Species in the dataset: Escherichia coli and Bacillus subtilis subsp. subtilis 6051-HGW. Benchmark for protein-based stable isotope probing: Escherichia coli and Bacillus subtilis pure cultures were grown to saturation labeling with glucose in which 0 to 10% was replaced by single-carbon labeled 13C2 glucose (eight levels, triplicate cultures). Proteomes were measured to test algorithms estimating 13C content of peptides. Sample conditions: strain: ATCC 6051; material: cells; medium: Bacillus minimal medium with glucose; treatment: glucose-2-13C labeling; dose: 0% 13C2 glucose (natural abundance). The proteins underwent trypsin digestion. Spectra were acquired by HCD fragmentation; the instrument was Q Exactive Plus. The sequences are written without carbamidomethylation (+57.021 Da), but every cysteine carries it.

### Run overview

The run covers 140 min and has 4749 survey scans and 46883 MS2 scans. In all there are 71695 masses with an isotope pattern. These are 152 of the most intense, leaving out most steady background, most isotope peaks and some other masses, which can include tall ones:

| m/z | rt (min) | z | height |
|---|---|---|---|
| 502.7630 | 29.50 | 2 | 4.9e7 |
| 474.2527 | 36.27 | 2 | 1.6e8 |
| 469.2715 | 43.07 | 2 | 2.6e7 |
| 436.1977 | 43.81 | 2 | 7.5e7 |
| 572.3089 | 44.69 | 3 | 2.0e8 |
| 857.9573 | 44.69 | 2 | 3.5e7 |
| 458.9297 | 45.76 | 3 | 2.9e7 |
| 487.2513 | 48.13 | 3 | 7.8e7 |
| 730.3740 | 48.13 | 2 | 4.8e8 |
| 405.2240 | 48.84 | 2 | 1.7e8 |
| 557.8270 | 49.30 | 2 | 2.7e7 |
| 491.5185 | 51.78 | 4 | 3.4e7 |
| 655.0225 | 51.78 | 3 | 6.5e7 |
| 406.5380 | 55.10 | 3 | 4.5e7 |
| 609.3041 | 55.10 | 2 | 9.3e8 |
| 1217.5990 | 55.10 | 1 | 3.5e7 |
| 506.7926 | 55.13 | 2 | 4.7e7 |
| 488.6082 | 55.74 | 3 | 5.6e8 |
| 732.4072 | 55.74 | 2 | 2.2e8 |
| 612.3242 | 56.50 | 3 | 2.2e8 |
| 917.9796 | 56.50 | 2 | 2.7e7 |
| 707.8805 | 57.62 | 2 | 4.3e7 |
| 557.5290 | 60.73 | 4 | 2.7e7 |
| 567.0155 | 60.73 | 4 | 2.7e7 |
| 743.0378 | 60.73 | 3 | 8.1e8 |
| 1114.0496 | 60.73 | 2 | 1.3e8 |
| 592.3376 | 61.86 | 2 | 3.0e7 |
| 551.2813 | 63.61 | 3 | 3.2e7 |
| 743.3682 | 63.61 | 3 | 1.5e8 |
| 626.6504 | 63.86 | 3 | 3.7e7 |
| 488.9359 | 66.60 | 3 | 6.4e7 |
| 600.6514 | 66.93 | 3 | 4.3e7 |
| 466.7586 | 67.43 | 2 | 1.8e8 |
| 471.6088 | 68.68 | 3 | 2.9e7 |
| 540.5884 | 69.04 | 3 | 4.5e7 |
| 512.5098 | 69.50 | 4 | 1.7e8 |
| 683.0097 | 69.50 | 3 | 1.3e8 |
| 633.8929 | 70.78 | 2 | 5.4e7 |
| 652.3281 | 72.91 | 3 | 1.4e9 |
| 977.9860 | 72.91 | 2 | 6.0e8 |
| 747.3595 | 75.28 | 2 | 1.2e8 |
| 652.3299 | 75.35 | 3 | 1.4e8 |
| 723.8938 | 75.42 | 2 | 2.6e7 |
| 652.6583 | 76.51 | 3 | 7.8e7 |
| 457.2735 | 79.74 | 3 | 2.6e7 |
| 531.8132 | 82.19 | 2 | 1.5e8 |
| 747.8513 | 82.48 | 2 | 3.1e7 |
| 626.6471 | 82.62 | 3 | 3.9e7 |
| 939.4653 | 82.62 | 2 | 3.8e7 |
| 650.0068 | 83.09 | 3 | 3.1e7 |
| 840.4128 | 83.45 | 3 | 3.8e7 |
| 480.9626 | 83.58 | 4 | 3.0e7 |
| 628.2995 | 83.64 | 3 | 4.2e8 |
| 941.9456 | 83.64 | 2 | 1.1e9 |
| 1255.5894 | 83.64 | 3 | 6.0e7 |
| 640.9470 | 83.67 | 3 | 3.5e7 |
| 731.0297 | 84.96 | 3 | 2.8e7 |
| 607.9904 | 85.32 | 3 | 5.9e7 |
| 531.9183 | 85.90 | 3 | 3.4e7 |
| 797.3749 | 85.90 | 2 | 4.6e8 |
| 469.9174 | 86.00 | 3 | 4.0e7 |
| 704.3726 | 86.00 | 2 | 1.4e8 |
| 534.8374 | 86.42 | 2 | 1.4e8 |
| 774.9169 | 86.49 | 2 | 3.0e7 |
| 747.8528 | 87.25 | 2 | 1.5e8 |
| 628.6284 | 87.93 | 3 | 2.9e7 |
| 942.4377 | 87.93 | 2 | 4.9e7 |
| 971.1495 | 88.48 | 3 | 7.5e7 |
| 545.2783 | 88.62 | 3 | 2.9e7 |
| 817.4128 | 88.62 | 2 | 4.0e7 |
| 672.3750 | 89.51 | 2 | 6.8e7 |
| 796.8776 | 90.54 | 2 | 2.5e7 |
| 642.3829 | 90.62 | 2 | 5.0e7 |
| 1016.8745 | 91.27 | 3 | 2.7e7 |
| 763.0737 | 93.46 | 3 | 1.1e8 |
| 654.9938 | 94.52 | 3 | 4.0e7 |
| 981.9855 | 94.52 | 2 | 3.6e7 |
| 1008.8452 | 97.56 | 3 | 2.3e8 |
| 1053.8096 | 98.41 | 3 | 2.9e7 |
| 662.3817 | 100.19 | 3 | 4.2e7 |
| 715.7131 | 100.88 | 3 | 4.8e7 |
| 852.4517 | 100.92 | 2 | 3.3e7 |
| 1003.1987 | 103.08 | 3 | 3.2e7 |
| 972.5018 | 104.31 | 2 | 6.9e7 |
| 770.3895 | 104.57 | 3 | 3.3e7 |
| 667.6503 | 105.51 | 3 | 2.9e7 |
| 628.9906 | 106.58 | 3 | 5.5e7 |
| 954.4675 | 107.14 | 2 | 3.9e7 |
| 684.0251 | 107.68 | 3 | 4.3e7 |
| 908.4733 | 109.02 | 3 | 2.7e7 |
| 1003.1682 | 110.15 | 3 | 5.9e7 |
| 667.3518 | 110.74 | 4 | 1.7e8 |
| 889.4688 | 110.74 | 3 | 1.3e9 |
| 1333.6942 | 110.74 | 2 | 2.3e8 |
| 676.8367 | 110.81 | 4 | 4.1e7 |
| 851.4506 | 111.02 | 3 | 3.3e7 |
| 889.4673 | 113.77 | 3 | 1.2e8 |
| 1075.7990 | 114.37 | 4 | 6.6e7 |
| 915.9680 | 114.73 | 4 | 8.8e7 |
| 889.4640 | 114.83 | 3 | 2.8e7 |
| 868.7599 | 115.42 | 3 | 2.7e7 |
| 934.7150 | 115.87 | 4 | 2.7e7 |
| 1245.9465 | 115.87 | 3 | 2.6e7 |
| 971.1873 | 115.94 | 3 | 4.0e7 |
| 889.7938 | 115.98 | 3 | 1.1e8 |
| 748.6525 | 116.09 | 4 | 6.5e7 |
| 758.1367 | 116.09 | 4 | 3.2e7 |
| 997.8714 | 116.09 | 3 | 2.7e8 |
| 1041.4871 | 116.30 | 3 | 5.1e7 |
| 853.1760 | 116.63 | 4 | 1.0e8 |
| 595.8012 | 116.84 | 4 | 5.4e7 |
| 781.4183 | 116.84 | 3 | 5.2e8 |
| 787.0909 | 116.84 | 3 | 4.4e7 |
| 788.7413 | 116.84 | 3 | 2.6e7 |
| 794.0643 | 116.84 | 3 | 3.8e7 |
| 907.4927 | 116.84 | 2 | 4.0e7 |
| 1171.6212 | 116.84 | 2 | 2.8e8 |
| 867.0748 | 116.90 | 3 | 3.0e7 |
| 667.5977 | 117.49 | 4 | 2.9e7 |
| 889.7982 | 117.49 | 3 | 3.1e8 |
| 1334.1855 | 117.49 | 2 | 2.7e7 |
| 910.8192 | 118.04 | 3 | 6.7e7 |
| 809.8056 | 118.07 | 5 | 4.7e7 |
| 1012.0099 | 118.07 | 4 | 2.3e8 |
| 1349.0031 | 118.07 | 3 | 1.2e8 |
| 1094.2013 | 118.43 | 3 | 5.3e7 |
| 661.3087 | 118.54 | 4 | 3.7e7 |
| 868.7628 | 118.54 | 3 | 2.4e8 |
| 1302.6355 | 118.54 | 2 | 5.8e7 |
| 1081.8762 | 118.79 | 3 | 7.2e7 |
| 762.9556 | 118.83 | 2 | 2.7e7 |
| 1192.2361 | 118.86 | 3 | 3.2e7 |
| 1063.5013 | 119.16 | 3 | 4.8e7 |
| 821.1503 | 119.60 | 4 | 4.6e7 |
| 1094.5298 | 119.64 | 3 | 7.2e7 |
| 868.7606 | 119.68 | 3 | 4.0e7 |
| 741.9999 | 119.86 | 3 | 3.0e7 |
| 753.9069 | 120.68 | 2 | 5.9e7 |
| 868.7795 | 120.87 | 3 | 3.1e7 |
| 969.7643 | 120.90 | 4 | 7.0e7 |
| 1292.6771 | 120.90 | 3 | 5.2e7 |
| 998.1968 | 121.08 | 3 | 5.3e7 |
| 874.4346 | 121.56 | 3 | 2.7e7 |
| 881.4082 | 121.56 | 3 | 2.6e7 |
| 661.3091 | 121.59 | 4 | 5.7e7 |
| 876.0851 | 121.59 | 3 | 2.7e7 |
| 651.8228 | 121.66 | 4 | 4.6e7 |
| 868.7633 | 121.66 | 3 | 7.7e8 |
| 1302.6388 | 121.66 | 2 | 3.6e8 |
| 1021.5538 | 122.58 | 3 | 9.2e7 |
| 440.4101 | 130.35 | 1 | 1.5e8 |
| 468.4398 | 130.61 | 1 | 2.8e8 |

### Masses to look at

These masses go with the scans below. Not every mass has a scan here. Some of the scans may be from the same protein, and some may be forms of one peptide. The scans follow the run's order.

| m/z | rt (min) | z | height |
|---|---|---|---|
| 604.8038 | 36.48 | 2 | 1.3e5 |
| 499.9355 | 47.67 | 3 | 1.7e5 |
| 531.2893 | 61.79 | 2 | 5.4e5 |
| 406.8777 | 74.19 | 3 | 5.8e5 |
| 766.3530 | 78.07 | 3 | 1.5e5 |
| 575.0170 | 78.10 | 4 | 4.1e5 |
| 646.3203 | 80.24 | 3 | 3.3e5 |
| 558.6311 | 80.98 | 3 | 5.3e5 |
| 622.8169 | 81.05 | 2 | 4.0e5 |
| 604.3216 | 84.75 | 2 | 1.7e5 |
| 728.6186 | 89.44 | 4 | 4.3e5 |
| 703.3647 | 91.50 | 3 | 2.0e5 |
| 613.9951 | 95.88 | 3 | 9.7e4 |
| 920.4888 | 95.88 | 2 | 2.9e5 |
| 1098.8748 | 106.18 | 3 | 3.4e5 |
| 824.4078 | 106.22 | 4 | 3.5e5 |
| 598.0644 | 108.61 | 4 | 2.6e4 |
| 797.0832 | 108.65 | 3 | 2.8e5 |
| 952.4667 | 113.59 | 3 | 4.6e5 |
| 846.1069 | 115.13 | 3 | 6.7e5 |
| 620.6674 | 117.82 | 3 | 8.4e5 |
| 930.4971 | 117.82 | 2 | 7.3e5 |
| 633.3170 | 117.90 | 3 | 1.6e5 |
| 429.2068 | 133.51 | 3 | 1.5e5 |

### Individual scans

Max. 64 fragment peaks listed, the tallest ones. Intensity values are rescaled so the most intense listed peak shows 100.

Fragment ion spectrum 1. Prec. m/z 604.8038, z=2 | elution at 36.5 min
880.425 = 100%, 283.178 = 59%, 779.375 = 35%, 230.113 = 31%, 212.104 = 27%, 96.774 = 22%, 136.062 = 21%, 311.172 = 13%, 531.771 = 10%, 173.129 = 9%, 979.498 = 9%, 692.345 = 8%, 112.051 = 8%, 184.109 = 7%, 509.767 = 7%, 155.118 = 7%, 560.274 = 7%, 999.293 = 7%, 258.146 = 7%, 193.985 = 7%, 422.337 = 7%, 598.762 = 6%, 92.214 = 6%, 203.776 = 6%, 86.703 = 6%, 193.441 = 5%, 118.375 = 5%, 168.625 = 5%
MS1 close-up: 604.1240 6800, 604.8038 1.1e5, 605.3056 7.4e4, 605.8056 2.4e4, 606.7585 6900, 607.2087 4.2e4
Proposed sequence: AGTVTSSTVEEK (0.90)
Matched peaks: {"y8": 880.43, "y7": 779.38, "b3": 230.11, "b3-H2O": 212.10, "b4-H2O": 311.17, "y10-H2O 2+": 531.77, "y9": 979.50, "y6": 692.35, "y11-H2O 2+": 560.27, "y2-H2O": 258.15}

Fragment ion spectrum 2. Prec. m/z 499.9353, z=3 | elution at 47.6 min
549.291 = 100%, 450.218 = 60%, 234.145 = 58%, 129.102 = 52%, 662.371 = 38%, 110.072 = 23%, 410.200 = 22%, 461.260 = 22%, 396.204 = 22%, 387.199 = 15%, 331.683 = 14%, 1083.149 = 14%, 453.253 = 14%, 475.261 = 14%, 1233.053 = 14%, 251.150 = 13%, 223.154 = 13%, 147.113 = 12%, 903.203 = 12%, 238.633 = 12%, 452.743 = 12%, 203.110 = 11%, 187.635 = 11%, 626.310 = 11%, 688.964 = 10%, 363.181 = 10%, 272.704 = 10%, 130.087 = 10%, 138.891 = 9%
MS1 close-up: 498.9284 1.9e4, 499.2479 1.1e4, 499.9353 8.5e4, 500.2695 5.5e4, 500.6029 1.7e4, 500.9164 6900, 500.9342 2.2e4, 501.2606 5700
Proposed sequence: HIKDVNELVSESK (0.99)
Matched peaks: {"y5": 549.29, "y4": 450.22, "y2": 234.15, "y1-H2O": 129.10, "y6": 662.37, "imm(H)": 110.07, "b7-NH3 2+": 410.20, "y7 2+": 396.20, "y7-H2O 2+": 387.20, "y6 2+": 331.68, "b8 2+": 475.26, "b2": 251.15, "a2": 223.15, "y1": 147.11, "b4-H2O 2+": 238.63, "y3": 363.18, "y1-NH3": 130.09}

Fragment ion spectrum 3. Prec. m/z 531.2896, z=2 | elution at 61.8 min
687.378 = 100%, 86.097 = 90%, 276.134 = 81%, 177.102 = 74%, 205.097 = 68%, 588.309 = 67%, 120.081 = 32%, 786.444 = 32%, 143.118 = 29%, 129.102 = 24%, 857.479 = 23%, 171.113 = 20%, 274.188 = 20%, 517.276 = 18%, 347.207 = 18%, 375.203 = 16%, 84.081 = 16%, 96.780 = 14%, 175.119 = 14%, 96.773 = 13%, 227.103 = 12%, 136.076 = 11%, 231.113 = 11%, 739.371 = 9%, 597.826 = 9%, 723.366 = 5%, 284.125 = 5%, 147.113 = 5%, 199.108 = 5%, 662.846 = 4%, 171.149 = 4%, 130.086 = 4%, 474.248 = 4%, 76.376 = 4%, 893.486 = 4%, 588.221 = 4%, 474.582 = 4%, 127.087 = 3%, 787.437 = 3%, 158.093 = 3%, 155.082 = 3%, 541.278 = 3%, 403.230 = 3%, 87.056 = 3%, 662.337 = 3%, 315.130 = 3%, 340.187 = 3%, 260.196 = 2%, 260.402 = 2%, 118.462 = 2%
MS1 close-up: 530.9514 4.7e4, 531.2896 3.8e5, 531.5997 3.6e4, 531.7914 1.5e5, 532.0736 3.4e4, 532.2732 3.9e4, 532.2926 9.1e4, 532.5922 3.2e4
Proposed sequence: GFAVVANEVR (0.99)
Matched peaks: {"y6": 687.38, "b3": 276.13, "a2": 177.10, "b2": 205.10, "y5": 588.31, "imm(F)": 120.08, "y7": 786.44, "int AV-CO": 143.12, "y8": 857.48, "int AV": 171.11, "y2": 274.19, "y4": 517.28, "a4": 347.21, "b4": 375.20, "y1": 175.12, "y1-NH3": 158.09, "y3": 403.23, "imm(N)": 87.06, "int ANE": 315.13}

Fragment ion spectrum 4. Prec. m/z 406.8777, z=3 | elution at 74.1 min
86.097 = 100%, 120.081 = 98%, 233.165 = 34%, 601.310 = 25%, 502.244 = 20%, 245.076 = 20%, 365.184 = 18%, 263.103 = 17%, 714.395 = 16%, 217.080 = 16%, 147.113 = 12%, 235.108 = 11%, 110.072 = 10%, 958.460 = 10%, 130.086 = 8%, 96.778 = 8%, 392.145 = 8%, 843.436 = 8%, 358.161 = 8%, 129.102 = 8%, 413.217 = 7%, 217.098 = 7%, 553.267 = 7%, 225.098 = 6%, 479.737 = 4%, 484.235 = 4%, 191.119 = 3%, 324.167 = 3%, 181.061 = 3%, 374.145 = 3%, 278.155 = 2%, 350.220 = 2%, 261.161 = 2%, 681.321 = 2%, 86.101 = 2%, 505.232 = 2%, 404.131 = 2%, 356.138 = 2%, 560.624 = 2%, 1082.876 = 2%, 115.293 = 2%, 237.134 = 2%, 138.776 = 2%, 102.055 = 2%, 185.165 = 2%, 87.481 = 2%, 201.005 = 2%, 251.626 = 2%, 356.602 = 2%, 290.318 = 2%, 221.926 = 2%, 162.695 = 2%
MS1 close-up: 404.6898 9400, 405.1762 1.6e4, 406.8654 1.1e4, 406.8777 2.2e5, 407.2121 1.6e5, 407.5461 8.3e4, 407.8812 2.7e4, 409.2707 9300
Proposed sequence: LFDEIVHSMK (0.99)
Matched peaks: {"imm(L/I)": 86.10, "imm(F)": 120.08, "a2": 233.17, "y5": 601.31, "y4": 502.24, "int DE": 245.08, "y3": 365.18, "int FD": 263.10, "y6": 714.40, "int DE-CO": 217.08, "y1": 147.11, "int FD-CO": 235.11, "imm(H)": 110.07, "y8": 958.46, "y1-NH3": 130.09, "int FDE": 392.15, "y7": 843.44, "int DEI": 358.16, "y1-H2O": 129.10, "y7-H2O 2+": 413.22, "y9 2+": 553.27, "int HS": 225.10, "y8 2+": 479.74, "y4-H2O": 484.24, "int VHS": 324.17, "y2": 278.16, "int IVH": 350.22, "b2": 261.16, "b4": 505.23, "int HSM": 356.14, "int VH": 237.13, "imm(E)": 102.06, "y4 2+": 251.63}

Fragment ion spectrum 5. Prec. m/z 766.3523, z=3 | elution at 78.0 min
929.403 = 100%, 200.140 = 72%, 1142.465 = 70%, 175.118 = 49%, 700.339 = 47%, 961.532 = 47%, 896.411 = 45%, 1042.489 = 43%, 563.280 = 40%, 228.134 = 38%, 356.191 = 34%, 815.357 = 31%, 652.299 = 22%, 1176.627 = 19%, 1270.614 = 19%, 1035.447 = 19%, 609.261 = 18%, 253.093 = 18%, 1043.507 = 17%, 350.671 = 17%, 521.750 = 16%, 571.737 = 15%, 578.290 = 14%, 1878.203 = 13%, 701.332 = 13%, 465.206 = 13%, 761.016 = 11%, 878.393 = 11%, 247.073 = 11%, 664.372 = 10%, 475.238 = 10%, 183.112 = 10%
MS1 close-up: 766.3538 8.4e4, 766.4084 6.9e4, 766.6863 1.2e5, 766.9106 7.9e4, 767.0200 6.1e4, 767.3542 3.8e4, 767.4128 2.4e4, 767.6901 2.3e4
Proposed sequence: NLDHESSLMDIINDHSSVDR (0.99)
Matched peaks: {"y8": 929.40, "a2": 200.14, "b10": 1142.47, "y1": 175.12, "y6": 700.34, "b8": 896.41, "y9": 1042.49, "y5": 563.28, "b2": 228.13, "y7": 815.36, "y17 3+": 652.30, "y11": 1270.61, "y18 2+": 1035.45, "b5": 609.26, "int DH": 253.09, "y6 2+": 350.67, "y9 2+": 521.75, "b10 2+": 571.74, "y10 2+": 578.29, "y12 2+": 701.33, "y8 2+": 465.21, "b8-H2O": 878.39, "int MD": 247.07}

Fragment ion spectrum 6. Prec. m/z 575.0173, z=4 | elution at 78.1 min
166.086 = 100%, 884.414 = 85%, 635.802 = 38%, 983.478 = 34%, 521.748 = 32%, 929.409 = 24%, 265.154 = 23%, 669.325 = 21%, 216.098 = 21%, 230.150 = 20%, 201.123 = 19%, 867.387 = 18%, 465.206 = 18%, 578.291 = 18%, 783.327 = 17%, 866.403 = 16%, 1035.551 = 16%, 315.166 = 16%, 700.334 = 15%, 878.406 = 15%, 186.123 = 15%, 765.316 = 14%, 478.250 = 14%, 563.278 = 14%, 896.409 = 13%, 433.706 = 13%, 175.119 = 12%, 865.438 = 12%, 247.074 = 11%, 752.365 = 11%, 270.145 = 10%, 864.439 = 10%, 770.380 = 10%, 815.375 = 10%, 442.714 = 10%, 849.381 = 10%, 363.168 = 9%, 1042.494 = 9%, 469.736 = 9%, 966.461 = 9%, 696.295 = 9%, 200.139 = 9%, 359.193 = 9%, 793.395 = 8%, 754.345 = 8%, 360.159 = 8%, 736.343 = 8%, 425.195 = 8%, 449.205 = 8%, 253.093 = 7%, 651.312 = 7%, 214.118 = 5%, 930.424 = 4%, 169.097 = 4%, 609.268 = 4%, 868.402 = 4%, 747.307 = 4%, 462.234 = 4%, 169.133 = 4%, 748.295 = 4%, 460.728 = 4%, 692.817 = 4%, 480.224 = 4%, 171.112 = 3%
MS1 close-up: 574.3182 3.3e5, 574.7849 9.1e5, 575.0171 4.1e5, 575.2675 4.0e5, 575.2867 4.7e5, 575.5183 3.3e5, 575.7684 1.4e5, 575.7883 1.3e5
Same neutral mass as scan 5, in a different charge state and at about the same time. Recurring here: scan 5's y5, y6, y7, y8, y8 2+, y9, y9 2+ and y10 2+.
Proposed sequence: NLDHESSLMDIINDHSSVDR (0.99)
Matched peaks: {"y11 2+": 635.80, "y9 2+": 521.75, "y8": 929.41, "y8 2+": 465.21, "y10 2+": 578.29, "b7": 783.33, "a3": 315.17, "y6": 700.33, "b8-H2O": 878.41, "b7-H2O": 765.32, "y5": 563.28, "b8": 896.41, "y1": 175.12, "y7": 815.38, "y9": 1042.49, "b6": 696.30, "a2": 200.14, "int LMD": 360.16, "b5": 609.27, "y12-NH3 2+": 692.82, "b4": 480.22}
Further peaks fit a co-eluting peptide: TKEYFTNVF, charge 2, m/z 574.78; its peaks: y1 166.09, b2 230.15, y2 265.15, b3 359.19, b5 669.33, b7 884.41, b8 983.48

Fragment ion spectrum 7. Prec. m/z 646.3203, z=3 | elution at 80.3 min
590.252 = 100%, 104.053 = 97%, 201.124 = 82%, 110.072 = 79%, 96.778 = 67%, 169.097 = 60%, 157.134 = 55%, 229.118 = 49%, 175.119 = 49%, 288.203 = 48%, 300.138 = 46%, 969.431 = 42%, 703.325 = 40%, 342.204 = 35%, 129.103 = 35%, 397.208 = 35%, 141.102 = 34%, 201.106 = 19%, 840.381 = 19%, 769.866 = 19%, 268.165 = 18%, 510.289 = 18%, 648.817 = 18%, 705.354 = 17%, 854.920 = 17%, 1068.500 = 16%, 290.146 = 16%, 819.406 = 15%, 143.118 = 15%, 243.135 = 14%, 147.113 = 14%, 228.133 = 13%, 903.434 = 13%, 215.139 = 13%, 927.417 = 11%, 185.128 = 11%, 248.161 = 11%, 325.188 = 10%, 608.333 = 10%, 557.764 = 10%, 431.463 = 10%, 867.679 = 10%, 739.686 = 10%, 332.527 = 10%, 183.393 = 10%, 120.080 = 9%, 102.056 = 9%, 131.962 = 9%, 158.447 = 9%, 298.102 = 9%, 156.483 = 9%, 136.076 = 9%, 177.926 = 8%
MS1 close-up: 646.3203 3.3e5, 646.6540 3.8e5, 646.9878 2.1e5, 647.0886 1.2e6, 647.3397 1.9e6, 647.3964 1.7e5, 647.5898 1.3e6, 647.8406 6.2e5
Proposed sequence: MPAVELVEVEHLGNEDR (0.99)
Matched peaks: {"y5": 590.25, "imm(M)": 104.05, "int VE-CO": 201.12, "imm(H)": 110.07, "int PA": 169.10, "int VE": 229.12, "y1": 175.12, "b3": 300.14, "y8": 969.43, "y6": 703.33, "int PAVE": 397.21, "int PA-CO": 141.10, "a2": 201.11, "y7": 840.38, "y13 2+": 769.87, "int PAV": 268.17, "int PAVEL": 510.29, "y11 2+": 648.82, "y12 2+": 705.35, "y15 2+": 854.92, "y9": 1068.50, "y2": 290.15, "y14 2+": 819.41, "int EL": 243.14, "y16 2+": 903.43, "int EL-CO": 215.14, "imm(E)": 102.06}

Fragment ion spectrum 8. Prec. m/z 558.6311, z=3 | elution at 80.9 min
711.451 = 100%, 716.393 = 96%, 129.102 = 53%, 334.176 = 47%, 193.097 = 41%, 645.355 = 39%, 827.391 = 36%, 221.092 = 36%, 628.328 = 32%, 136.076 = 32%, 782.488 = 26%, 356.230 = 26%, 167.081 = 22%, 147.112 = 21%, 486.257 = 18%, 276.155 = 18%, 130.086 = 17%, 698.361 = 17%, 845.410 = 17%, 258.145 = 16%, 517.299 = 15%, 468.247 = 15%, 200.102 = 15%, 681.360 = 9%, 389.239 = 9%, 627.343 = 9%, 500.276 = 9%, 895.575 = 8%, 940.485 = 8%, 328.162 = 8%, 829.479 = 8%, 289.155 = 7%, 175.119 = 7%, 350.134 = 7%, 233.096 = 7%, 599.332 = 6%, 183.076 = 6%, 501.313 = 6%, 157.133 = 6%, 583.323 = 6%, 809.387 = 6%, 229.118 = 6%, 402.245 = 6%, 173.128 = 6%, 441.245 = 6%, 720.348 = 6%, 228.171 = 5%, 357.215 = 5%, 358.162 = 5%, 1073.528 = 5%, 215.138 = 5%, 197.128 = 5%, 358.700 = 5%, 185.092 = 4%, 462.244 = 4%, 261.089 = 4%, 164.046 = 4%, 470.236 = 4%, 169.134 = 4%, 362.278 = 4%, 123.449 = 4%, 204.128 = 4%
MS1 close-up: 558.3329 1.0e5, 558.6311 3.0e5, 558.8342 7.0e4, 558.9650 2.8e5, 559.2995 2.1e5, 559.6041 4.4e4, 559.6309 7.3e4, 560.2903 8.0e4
Proposed sequence: EMVKLDEIAQQIEK (0.99)
Matched peaks: {"y6": 716.39, "y1-H2O": 129.10, "y5": 645.36, "b7-H2O": 827.39, "y5-NH3": 628.33, "y1": 147.11, "int KLDE": 486.26, "y2": 276.16, "y1-NH3": 130.09, "b6-H2O": 698.36, "b7": 845.41, "y2-H2O": 258.15, "y4": 517.30, "int AQ": 200.10, "y3": 389.24, "y5-H2O": 627.34, "y4-NH3": 500.28, "b8-H2O": 940.49, "int AQQ": 328.16, "y7": 829.48, "a2": 233.10, "b5-H2O": 583.32, "int LD": 229.12, "int IAQQ": 441.25, "int VK": 228.17, "int KLD": 357.22, "int LDE": 358.16, "y6 2+": 358.70, "b2": 261.09, "b4-H2O": 470.24}

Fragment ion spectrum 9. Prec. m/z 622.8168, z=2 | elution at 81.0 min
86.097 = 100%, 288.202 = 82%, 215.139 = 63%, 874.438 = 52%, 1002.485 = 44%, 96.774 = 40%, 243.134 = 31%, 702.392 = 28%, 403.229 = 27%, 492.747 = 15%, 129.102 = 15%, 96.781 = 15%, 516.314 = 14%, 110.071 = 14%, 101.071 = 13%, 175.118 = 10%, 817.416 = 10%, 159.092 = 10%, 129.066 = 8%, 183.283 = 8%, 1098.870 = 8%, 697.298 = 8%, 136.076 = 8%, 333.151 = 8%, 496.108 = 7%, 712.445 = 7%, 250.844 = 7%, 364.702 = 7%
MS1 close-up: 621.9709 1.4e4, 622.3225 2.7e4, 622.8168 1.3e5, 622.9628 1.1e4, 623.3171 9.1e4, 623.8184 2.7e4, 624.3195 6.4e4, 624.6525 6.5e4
Proposed sequence: IEQGDWIDLR (0.99)
Matched peaks: {"imm(L/I)": 86.10, "y2": 288.20, "a2": 215.14, "y7": 874.44, "y8": 1002.49, "b2": 243.13, "y5": 702.39, "y3": 403.23, "y8-H2O 2+": 492.75, "y4": 516.31, "imm(Q)": 101.07, "y1": 175.12, "y6": 817.42, "imm(W)": 159.09}

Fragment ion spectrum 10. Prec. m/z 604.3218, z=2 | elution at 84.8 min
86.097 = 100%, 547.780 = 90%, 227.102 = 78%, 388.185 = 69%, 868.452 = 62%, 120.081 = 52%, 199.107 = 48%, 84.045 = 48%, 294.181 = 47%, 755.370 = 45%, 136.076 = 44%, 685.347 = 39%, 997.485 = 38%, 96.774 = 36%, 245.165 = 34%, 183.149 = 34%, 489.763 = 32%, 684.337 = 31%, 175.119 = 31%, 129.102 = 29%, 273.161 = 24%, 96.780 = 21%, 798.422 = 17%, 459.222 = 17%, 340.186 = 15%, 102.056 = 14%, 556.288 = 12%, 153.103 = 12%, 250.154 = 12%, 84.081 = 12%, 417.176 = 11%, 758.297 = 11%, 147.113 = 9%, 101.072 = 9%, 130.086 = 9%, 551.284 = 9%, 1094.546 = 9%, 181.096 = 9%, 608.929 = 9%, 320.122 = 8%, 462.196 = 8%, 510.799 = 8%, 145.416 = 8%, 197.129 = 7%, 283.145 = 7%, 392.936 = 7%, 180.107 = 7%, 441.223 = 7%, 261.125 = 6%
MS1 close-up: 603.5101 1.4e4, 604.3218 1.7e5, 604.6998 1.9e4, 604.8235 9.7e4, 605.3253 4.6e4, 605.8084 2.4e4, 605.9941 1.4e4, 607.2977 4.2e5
Proposed sequence: IPELGFQEFK (0.99)
Matched peaks: {"imm(L/I)": 86.10, "y9 2+": 547.78, "y7": 868.45, "imm(F)": 120.08, "imm(E-H2O)": 84.05, "y2": 294.18, "y6": 755.37, "a2": 183.15, "y1-H2O": 129.10, "b3": 340.19, "imm(E)": 102.06, "imm(K-NH3)": 84.08, "y1": 147.11, "imm(Q)": 101.07, "y1-NH3": 130.09, "y4": 551.28, "y9": 1094.55, "int GFQE": 462.20}

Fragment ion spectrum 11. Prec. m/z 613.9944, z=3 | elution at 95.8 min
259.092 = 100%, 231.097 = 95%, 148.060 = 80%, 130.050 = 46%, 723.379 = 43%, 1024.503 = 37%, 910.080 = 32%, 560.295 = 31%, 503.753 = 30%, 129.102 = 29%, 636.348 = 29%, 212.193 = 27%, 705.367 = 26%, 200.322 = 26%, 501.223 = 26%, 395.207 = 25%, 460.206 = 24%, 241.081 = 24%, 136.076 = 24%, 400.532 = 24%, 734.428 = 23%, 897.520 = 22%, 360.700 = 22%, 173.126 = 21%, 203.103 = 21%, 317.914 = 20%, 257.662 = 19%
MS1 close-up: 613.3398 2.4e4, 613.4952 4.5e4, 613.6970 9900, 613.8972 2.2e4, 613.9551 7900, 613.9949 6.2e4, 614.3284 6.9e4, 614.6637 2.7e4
Proposed sequence: AVSHVAASVDSLVILTEE (0.90)
Matched peaks: {"y2-H2O": 259.09, "int TE": 231.10, "y1": 148.06, "y1-H2O": 130.05, "b8": 723.38, "b11": 1024.50, "b12-H2O 2+": 560.30, "b11-H2O 2+": 503.75, "b7": 636.35, "b8-H2O": 705.37, "b4": 395.21, "int TE-CO": 203.10}

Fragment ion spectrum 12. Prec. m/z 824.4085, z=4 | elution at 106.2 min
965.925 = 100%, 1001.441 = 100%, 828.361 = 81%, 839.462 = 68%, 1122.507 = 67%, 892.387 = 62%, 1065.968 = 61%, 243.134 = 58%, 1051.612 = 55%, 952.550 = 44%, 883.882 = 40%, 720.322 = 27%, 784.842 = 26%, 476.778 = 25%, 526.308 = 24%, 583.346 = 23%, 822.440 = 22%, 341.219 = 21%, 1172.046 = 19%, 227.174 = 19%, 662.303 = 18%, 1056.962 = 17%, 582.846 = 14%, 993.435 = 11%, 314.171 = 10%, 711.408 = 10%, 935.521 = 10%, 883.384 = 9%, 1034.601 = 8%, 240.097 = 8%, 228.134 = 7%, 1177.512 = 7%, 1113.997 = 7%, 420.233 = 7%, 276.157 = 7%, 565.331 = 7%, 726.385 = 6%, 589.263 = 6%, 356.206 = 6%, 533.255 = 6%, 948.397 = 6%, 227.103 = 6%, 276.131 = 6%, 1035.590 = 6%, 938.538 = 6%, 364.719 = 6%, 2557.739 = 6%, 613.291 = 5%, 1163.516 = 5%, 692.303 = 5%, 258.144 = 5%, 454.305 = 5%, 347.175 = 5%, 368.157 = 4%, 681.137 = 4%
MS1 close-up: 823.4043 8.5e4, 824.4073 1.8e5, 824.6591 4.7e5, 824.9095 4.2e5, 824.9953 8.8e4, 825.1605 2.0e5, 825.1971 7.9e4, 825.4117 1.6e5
Proposed sequence: ILNLEQQLVLEAFQSEYNQTRDEQEEK (0.99)
Matched peaks: {"y15 2+": 965.93, "y16 2+": 1001.44, "y13 2+": 828.36, "b7": 839.46, "y18 2+": 1122.51, "y14 2+": 892.39, "y17 2+": 1065.97, "int LE": 243.13, "b9": 1051.61, "b8": 952.55, "y14-NH3 2+": 883.88, "y11 2+": 720.32, "y12 2+": 784.84, "b5": 583.35, "b7-NH3": 822.44, "b3": 341.22, "y19 2+": 1172.05, "b2": 227.17, "y5": 662.30, "y17-H2O 2+": 1056.96, "int LEA": 314.17, "b6": 711.41, "b8-NH3": 935.52, "y14-H2O 2+": 883.38, "b9-NH3": 1034.60, "int LN": 228.13, "y18-NH3 2+": 1114.00, "y2": 276.16, "b5-H2O": 565.33, "y4": 533.26, "y19-NH3 2+": 1163.52, "y2-H2O": 258.14, "b4": 454.31}

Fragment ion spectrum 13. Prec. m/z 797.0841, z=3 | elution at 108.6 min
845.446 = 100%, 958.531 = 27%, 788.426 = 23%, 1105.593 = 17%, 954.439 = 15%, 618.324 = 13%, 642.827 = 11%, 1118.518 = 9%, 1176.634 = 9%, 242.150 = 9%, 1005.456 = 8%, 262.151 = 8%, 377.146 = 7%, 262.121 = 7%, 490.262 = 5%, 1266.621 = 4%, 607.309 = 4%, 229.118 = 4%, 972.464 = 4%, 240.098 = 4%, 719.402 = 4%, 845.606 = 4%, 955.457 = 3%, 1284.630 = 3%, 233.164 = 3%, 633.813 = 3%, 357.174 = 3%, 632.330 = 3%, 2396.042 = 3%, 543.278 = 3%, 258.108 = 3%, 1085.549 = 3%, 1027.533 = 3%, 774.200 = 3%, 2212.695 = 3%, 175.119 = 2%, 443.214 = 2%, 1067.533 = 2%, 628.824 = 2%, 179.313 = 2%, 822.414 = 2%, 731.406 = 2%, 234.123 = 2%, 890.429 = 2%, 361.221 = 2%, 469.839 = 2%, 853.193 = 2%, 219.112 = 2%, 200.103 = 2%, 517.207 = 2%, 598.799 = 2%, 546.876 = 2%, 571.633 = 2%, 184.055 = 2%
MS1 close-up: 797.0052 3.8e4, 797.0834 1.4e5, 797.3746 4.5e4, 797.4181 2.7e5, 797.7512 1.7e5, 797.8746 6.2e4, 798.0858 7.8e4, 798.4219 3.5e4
Proposed sequence: EQSGKIDVDLQAFLGGLQEVSR (0.99)
Matched peaks: {"y8": 845.45, "y9": 958.53, "y7": 788.43, "y10": 1105.59, "y5": 618.32, "b12 2+": 642.83, "y11": 1176.63, "int LQ": 242.15, "y2": 262.15, "y4": 490.26, "b12-H2O": 1266.62, "b11 2+": 607.31, "int ID": 229.12, "b9": 972.46, "b2-H2O": 240.10, "b12": 1284.63, "b12-H2O 2+": 633.81, "int DLQ": 357.17, "b10 2+": 543.28, "b2": 258.11, "b10": 1085.55, "y1": 175.12, "int IDVD": 443.21, "b10-H2O": 1067.53, "y6": 731.41, "y3": 361.22, "int AF": 219.11, "int QA": 200.10, "b11-NH3 2+": 598.80}

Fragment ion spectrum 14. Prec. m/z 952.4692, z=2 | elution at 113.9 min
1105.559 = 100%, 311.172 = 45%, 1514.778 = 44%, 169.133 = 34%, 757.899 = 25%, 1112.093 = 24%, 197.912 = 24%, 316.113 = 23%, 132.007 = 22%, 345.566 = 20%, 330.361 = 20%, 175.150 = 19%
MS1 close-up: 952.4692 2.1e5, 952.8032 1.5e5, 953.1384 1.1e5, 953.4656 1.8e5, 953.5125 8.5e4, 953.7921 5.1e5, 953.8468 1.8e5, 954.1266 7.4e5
Proposed sequence: MEEDLHVQLFERTTR (0.35); else something else (0.65)
Matched peaks: {"y12": 1514.78, "y12 2+": 757.90}

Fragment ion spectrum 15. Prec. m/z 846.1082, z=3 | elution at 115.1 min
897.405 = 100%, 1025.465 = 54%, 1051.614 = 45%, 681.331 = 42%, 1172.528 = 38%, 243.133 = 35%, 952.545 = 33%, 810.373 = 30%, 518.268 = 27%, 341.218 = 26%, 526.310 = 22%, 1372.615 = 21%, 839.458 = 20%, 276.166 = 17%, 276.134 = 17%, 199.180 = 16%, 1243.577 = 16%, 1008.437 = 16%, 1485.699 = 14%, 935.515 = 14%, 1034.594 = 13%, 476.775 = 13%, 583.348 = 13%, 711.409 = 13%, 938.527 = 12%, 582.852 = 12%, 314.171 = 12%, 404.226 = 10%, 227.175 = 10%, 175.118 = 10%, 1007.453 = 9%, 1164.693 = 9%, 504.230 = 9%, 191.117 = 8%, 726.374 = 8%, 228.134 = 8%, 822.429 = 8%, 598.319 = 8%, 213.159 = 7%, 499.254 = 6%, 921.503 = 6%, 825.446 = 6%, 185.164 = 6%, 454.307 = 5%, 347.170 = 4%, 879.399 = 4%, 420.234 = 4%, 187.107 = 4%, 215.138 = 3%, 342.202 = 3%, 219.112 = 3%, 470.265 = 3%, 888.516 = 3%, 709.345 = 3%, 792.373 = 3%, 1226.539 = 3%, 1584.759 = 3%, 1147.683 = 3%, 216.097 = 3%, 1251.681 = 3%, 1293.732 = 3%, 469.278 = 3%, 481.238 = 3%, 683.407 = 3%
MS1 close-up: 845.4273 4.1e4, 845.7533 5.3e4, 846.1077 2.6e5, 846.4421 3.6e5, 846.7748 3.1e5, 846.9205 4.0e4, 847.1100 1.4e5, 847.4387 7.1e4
Compared with scan 12, this peptide measures about 758.30 Da lighter. Shared peaks include scan 12's b2, b3, b4, b5, b6, b7, b8 and b9.
Proposed sequence: ILNLEQQLVLEAFQSEYNQTR (0.99)
Matched peaks: {"y7": 897.41, "y8": 1025.47, "b9": 1051.61, "y5": 681.33, "y9": 1172.53, "int LE": 243.13, "b8": 952.55, "y6": 810.37, "y4": 518.27, "b3": 341.22, "y11": 1372.62, "b7": 839.46, "y2": 276.17, "int FQ": 276.13, "a2": 199.18, "y10": 1243.58, "y8-NH3": 1008.44, "y12": 1485.70, "b8-NH3": 935.52, "b9-NH3": 1034.59, "b5": 583.35, "b6": 711.41, "int LEA": 314.17, "y3": 404.23, "b2": 227.18, "y1": 175.12, "y8-H2O": 1007.45, "b10": 1164.69, "y8-H2O 2+": 504.23, "int AF-CO": 191.12, "int LN": 228.13, "b7-NH3": 822.43, "int LV": 213.16, "int LEQQ": 499.25, "int LV-CO": 185.16, "b4": 454.31, "int AFQ": 347.17, "y7-H2O": 879.40, "int LE-CO": 215.14, "int VLE": 342.20, "int AF": 219.11, "y6-H2O": 792.37, "y10-NH3": 1226.54, "y13": 1584.76, "b10-NH3": 1147.68, "int QS": 216.10, "b11": 1293.73, "int QQLV": 469.28, "a6": 683.41}

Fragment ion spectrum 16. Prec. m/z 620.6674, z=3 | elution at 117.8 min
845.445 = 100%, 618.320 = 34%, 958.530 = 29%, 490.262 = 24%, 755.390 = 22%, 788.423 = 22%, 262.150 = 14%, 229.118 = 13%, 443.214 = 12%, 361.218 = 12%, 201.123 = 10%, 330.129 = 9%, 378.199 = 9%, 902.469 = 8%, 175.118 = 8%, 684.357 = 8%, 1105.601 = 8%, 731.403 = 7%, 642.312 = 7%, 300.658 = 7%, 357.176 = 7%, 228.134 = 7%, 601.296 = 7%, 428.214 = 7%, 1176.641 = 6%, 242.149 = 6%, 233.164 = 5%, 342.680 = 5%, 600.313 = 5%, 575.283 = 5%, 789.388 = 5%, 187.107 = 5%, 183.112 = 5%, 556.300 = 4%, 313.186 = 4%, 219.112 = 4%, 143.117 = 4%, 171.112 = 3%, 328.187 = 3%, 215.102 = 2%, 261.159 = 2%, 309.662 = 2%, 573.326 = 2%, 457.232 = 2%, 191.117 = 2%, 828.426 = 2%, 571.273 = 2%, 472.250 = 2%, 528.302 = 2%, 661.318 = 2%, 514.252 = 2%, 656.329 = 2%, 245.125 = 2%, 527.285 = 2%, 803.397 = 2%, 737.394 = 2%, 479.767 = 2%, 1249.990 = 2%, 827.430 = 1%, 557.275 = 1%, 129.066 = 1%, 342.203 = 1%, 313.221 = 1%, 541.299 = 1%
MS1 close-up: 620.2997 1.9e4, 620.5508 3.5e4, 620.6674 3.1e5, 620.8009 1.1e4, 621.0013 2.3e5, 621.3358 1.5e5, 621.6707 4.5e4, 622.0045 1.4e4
Compared with scan 13, this peptide measures about 529.25 Da lighter. The peaks in common include scan 13's y4, y5, y6, y7, y8, y9, y10 and y11. Shifted by that mass: that scan's b9 to 443.21 (b4 here), b10 to 556.30 (b5 here), b12 to 755.39 (b7 here).
Proposed sequence: IDVDLQAFLGGLQEVSR (0.99)
Matched peaks: {"y8": 845.45, "y5": 618.32, "y9": 958.53, "y4": 490.26, "b7": 755.39, "y7": 788.42, "y2": 262.15, "b2": 229.12, "b4": 443.21, "y3": 361.22, "a2": 201.12, "int DVD": 330.13, "b8": 902.47, "y1": 175.12, "b6": 684.36, "y10": 1105.60, "y6": 731.40, "y5-H2O 2+": 300.66, "int DLQ": 357.18, "int LGG": 228.13, "y5-NH3": 601.30, "int DLQA": 428.21, "y11": 1176.64, "int LQ": 242.15, "int FL-CO": 233.16, "y5-H2O": 600.31, "int VS": 187.11, "b5": 556.30, "int LQA": 313.19, "int AF": 219.11, "int LG-CO": 143.12, "int LG": 171.11, "b3": 328.19, "int DV": 215.10, "int FL": 261.16, "y5 2+": 309.66, "int AF-CO": 191.12, "y8-NH3": 828.43, "y4-H2O": 472.25, "a5": 528.30, "y2-NH3": 245.13, "y9 2+": 479.77, "y8-H2O": 827.43}

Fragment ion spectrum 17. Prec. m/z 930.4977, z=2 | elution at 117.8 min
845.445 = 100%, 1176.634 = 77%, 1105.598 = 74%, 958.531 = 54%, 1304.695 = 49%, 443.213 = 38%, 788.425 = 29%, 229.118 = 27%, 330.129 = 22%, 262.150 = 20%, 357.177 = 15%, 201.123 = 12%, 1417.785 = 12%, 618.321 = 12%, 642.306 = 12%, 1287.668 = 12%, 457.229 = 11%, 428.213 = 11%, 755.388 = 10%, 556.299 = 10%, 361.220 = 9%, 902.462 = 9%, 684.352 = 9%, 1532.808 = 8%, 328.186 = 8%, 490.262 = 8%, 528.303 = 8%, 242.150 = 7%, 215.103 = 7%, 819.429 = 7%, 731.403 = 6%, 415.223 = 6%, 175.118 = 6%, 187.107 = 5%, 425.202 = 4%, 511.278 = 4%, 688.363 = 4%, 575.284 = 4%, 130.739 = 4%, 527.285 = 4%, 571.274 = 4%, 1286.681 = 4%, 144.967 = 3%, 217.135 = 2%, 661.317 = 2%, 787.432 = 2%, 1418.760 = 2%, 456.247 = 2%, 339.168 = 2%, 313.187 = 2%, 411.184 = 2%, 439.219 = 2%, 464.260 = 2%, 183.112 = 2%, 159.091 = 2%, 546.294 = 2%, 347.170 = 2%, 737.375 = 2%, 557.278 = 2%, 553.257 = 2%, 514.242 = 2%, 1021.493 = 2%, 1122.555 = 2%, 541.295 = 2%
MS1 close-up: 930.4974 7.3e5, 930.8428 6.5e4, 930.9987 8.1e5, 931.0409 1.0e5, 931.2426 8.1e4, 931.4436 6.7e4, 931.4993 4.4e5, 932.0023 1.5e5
The same neutral mass as scan 16, at another charge and at about the same time. The peaks in common include that scan's y4, y5, y6, y7, y8, y9, y10 and y11.
Proposed sequence: IDVDLQAFLGGLQEVSR (0.99)
Matched peaks: {"y8": 845.45, "y11": 1176.63, "y10": 1105.60, "y9": 958.53, "y12": 1304.70, "b4": 443.21, "y7": 788.43, "b2": 229.12, "int DVD": 330.13, "y2": 262.15, "int DLQ": 357.18, "a2": 201.12, "y13": 1417.79, "y5": 618.32, "y12-NH3": 1287.67, "int DLQA": 428.21, "b7": 755.39, "b5": 556.30, "y3": 361.22, "b8": 902.46, "b6": 684.35, "y14": 1532.81, "b3": 328.19, "y4": 490.26, "a5": 528.30, "int LQ": 242.15, "int DV": 215.10, "y6": 731.40, "y1": 175.12, "int VS": 187.11, "b4-H2O": 425.20, "y12-H2O": 1286.68, "int VDLQ": 456.25, "int LQA": 313.19, "int QAF": 347.17, "b7-H2O": 737.38}

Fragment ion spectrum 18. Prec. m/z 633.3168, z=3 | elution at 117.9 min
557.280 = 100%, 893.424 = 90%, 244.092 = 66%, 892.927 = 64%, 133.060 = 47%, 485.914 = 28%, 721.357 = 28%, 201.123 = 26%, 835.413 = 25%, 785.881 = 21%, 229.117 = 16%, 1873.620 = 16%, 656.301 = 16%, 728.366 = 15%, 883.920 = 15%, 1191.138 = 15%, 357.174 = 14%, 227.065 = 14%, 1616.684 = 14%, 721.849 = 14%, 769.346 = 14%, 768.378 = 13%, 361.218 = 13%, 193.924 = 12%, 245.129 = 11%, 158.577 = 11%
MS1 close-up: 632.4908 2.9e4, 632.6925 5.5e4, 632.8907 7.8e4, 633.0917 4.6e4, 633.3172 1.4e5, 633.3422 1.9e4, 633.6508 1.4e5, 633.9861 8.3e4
Proposed sequence: IDVDLQAFLGGLQEVSR and a calcium ion in place of two protons (+37.947 Da), position not fixed by the fragments (0.40); else something else (0.60)
Matched peaks: {"y15 3+": 557.28, "y16 2+ 13C": 893.42, "y16 2+": 892.93, "a2": 201.12, "y15 2+": 835.41, "y14 2+": 785.88, "b2": 229.12, "y13 2+": 728.37, "y16-H2O 2+": 883.92, "int DLQ": 357.17, "y6": 769.35, "y3": 361.22}

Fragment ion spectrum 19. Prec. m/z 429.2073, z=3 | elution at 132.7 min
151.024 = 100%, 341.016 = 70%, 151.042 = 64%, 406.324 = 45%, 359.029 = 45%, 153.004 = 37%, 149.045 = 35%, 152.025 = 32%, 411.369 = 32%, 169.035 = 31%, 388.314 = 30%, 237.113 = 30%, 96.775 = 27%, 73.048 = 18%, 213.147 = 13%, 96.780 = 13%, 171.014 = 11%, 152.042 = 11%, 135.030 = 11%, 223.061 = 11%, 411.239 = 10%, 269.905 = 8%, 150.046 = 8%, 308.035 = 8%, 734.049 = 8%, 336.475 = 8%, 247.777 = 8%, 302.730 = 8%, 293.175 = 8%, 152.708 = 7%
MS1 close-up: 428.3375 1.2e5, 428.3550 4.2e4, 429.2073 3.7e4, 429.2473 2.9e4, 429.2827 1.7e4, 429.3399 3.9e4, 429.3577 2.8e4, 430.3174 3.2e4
Proposed sequence: no peptide assigned

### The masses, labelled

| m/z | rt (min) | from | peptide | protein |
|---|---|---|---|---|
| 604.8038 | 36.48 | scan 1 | AGTVTSSTVEEK | hemAT |
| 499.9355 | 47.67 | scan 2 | HIKDVNELVSESK | hemAT |
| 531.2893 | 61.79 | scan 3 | GFAVVANEVR | hemAT |
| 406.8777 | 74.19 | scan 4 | LFDEIVHSMK | hemAT |
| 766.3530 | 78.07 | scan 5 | NLDHESSLMDIINDHSSVDR | hemAT |
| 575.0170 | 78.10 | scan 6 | NLDHESSLMDIINDHSSVDR | hemAT |
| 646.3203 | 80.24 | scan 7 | MPAVELVEVEHLGNEDR | yncF |
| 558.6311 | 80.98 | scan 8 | EMVKLDEIAQQIEK | hemAT |
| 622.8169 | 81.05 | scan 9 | IEQGDWIDLR | yncF |
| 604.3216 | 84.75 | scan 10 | IPELGFQEFK | ykuR |
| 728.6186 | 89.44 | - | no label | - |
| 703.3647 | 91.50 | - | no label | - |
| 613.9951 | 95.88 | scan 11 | AVSHVAASVDSLVILTEE | hemAT |
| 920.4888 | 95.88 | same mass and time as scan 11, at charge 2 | AVSHVAASVDSLVILTEE | hemAT |
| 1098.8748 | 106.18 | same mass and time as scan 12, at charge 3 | ILNLEQQLVLEAFQSEYNQTRDEQEEK | hemAT |
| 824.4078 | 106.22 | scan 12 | ILNLEQQLVLEAFQSEYNQTRDEQEEK | hemAT |
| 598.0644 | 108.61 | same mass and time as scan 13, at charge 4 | EQSGKIDVDLQAFLGGLQEVSR | hemAT |
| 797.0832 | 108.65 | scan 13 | EQSGKIDVDLQAFLGGLQEVSR | hemAT |
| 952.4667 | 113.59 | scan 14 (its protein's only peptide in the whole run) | MEEDLHVQLFERTTR (only a guess) | ybhD, if the peptide is right (rests on one peptide) |
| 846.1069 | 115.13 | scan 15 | ILNLEQQLVLEAFQSEYNQTR | hemAT |
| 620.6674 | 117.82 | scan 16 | IDVDLQAFLGGLQEVSR | hemAT |
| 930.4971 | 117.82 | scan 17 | IDVDLQAFLGGLQEVSR | hemAT |
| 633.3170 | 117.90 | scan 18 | IDVDLQAFLGGLQEVSR, carrying a calcium ion in place of two protons (+37.947 Da) at an undetermined site (only a guess) | hemAT, if the peptide is right |
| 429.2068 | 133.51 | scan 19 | no label | - |

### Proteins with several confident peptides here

- Scans 1, 2, 3, 4, 5, 6, 8, 11, 12, 13, 15, 16 and 17: 11 peptides of Heme-based aerotactic transducer HemAT (hemAT, O07621). These scans cover residues 72-91, 168-194, 236-247, 275-288, 320-329, 359-371, 380-389 and 393-432 of its 432 residues. Scan 18 may belong here too.
- Scans 7 and 9: 2 peptides of Deoxyuridine 5'-triphosphate nucleotidohydrolase YncF (yncF, O31801). These scans cover residues 20-29 and 119-135 of its 144 residues.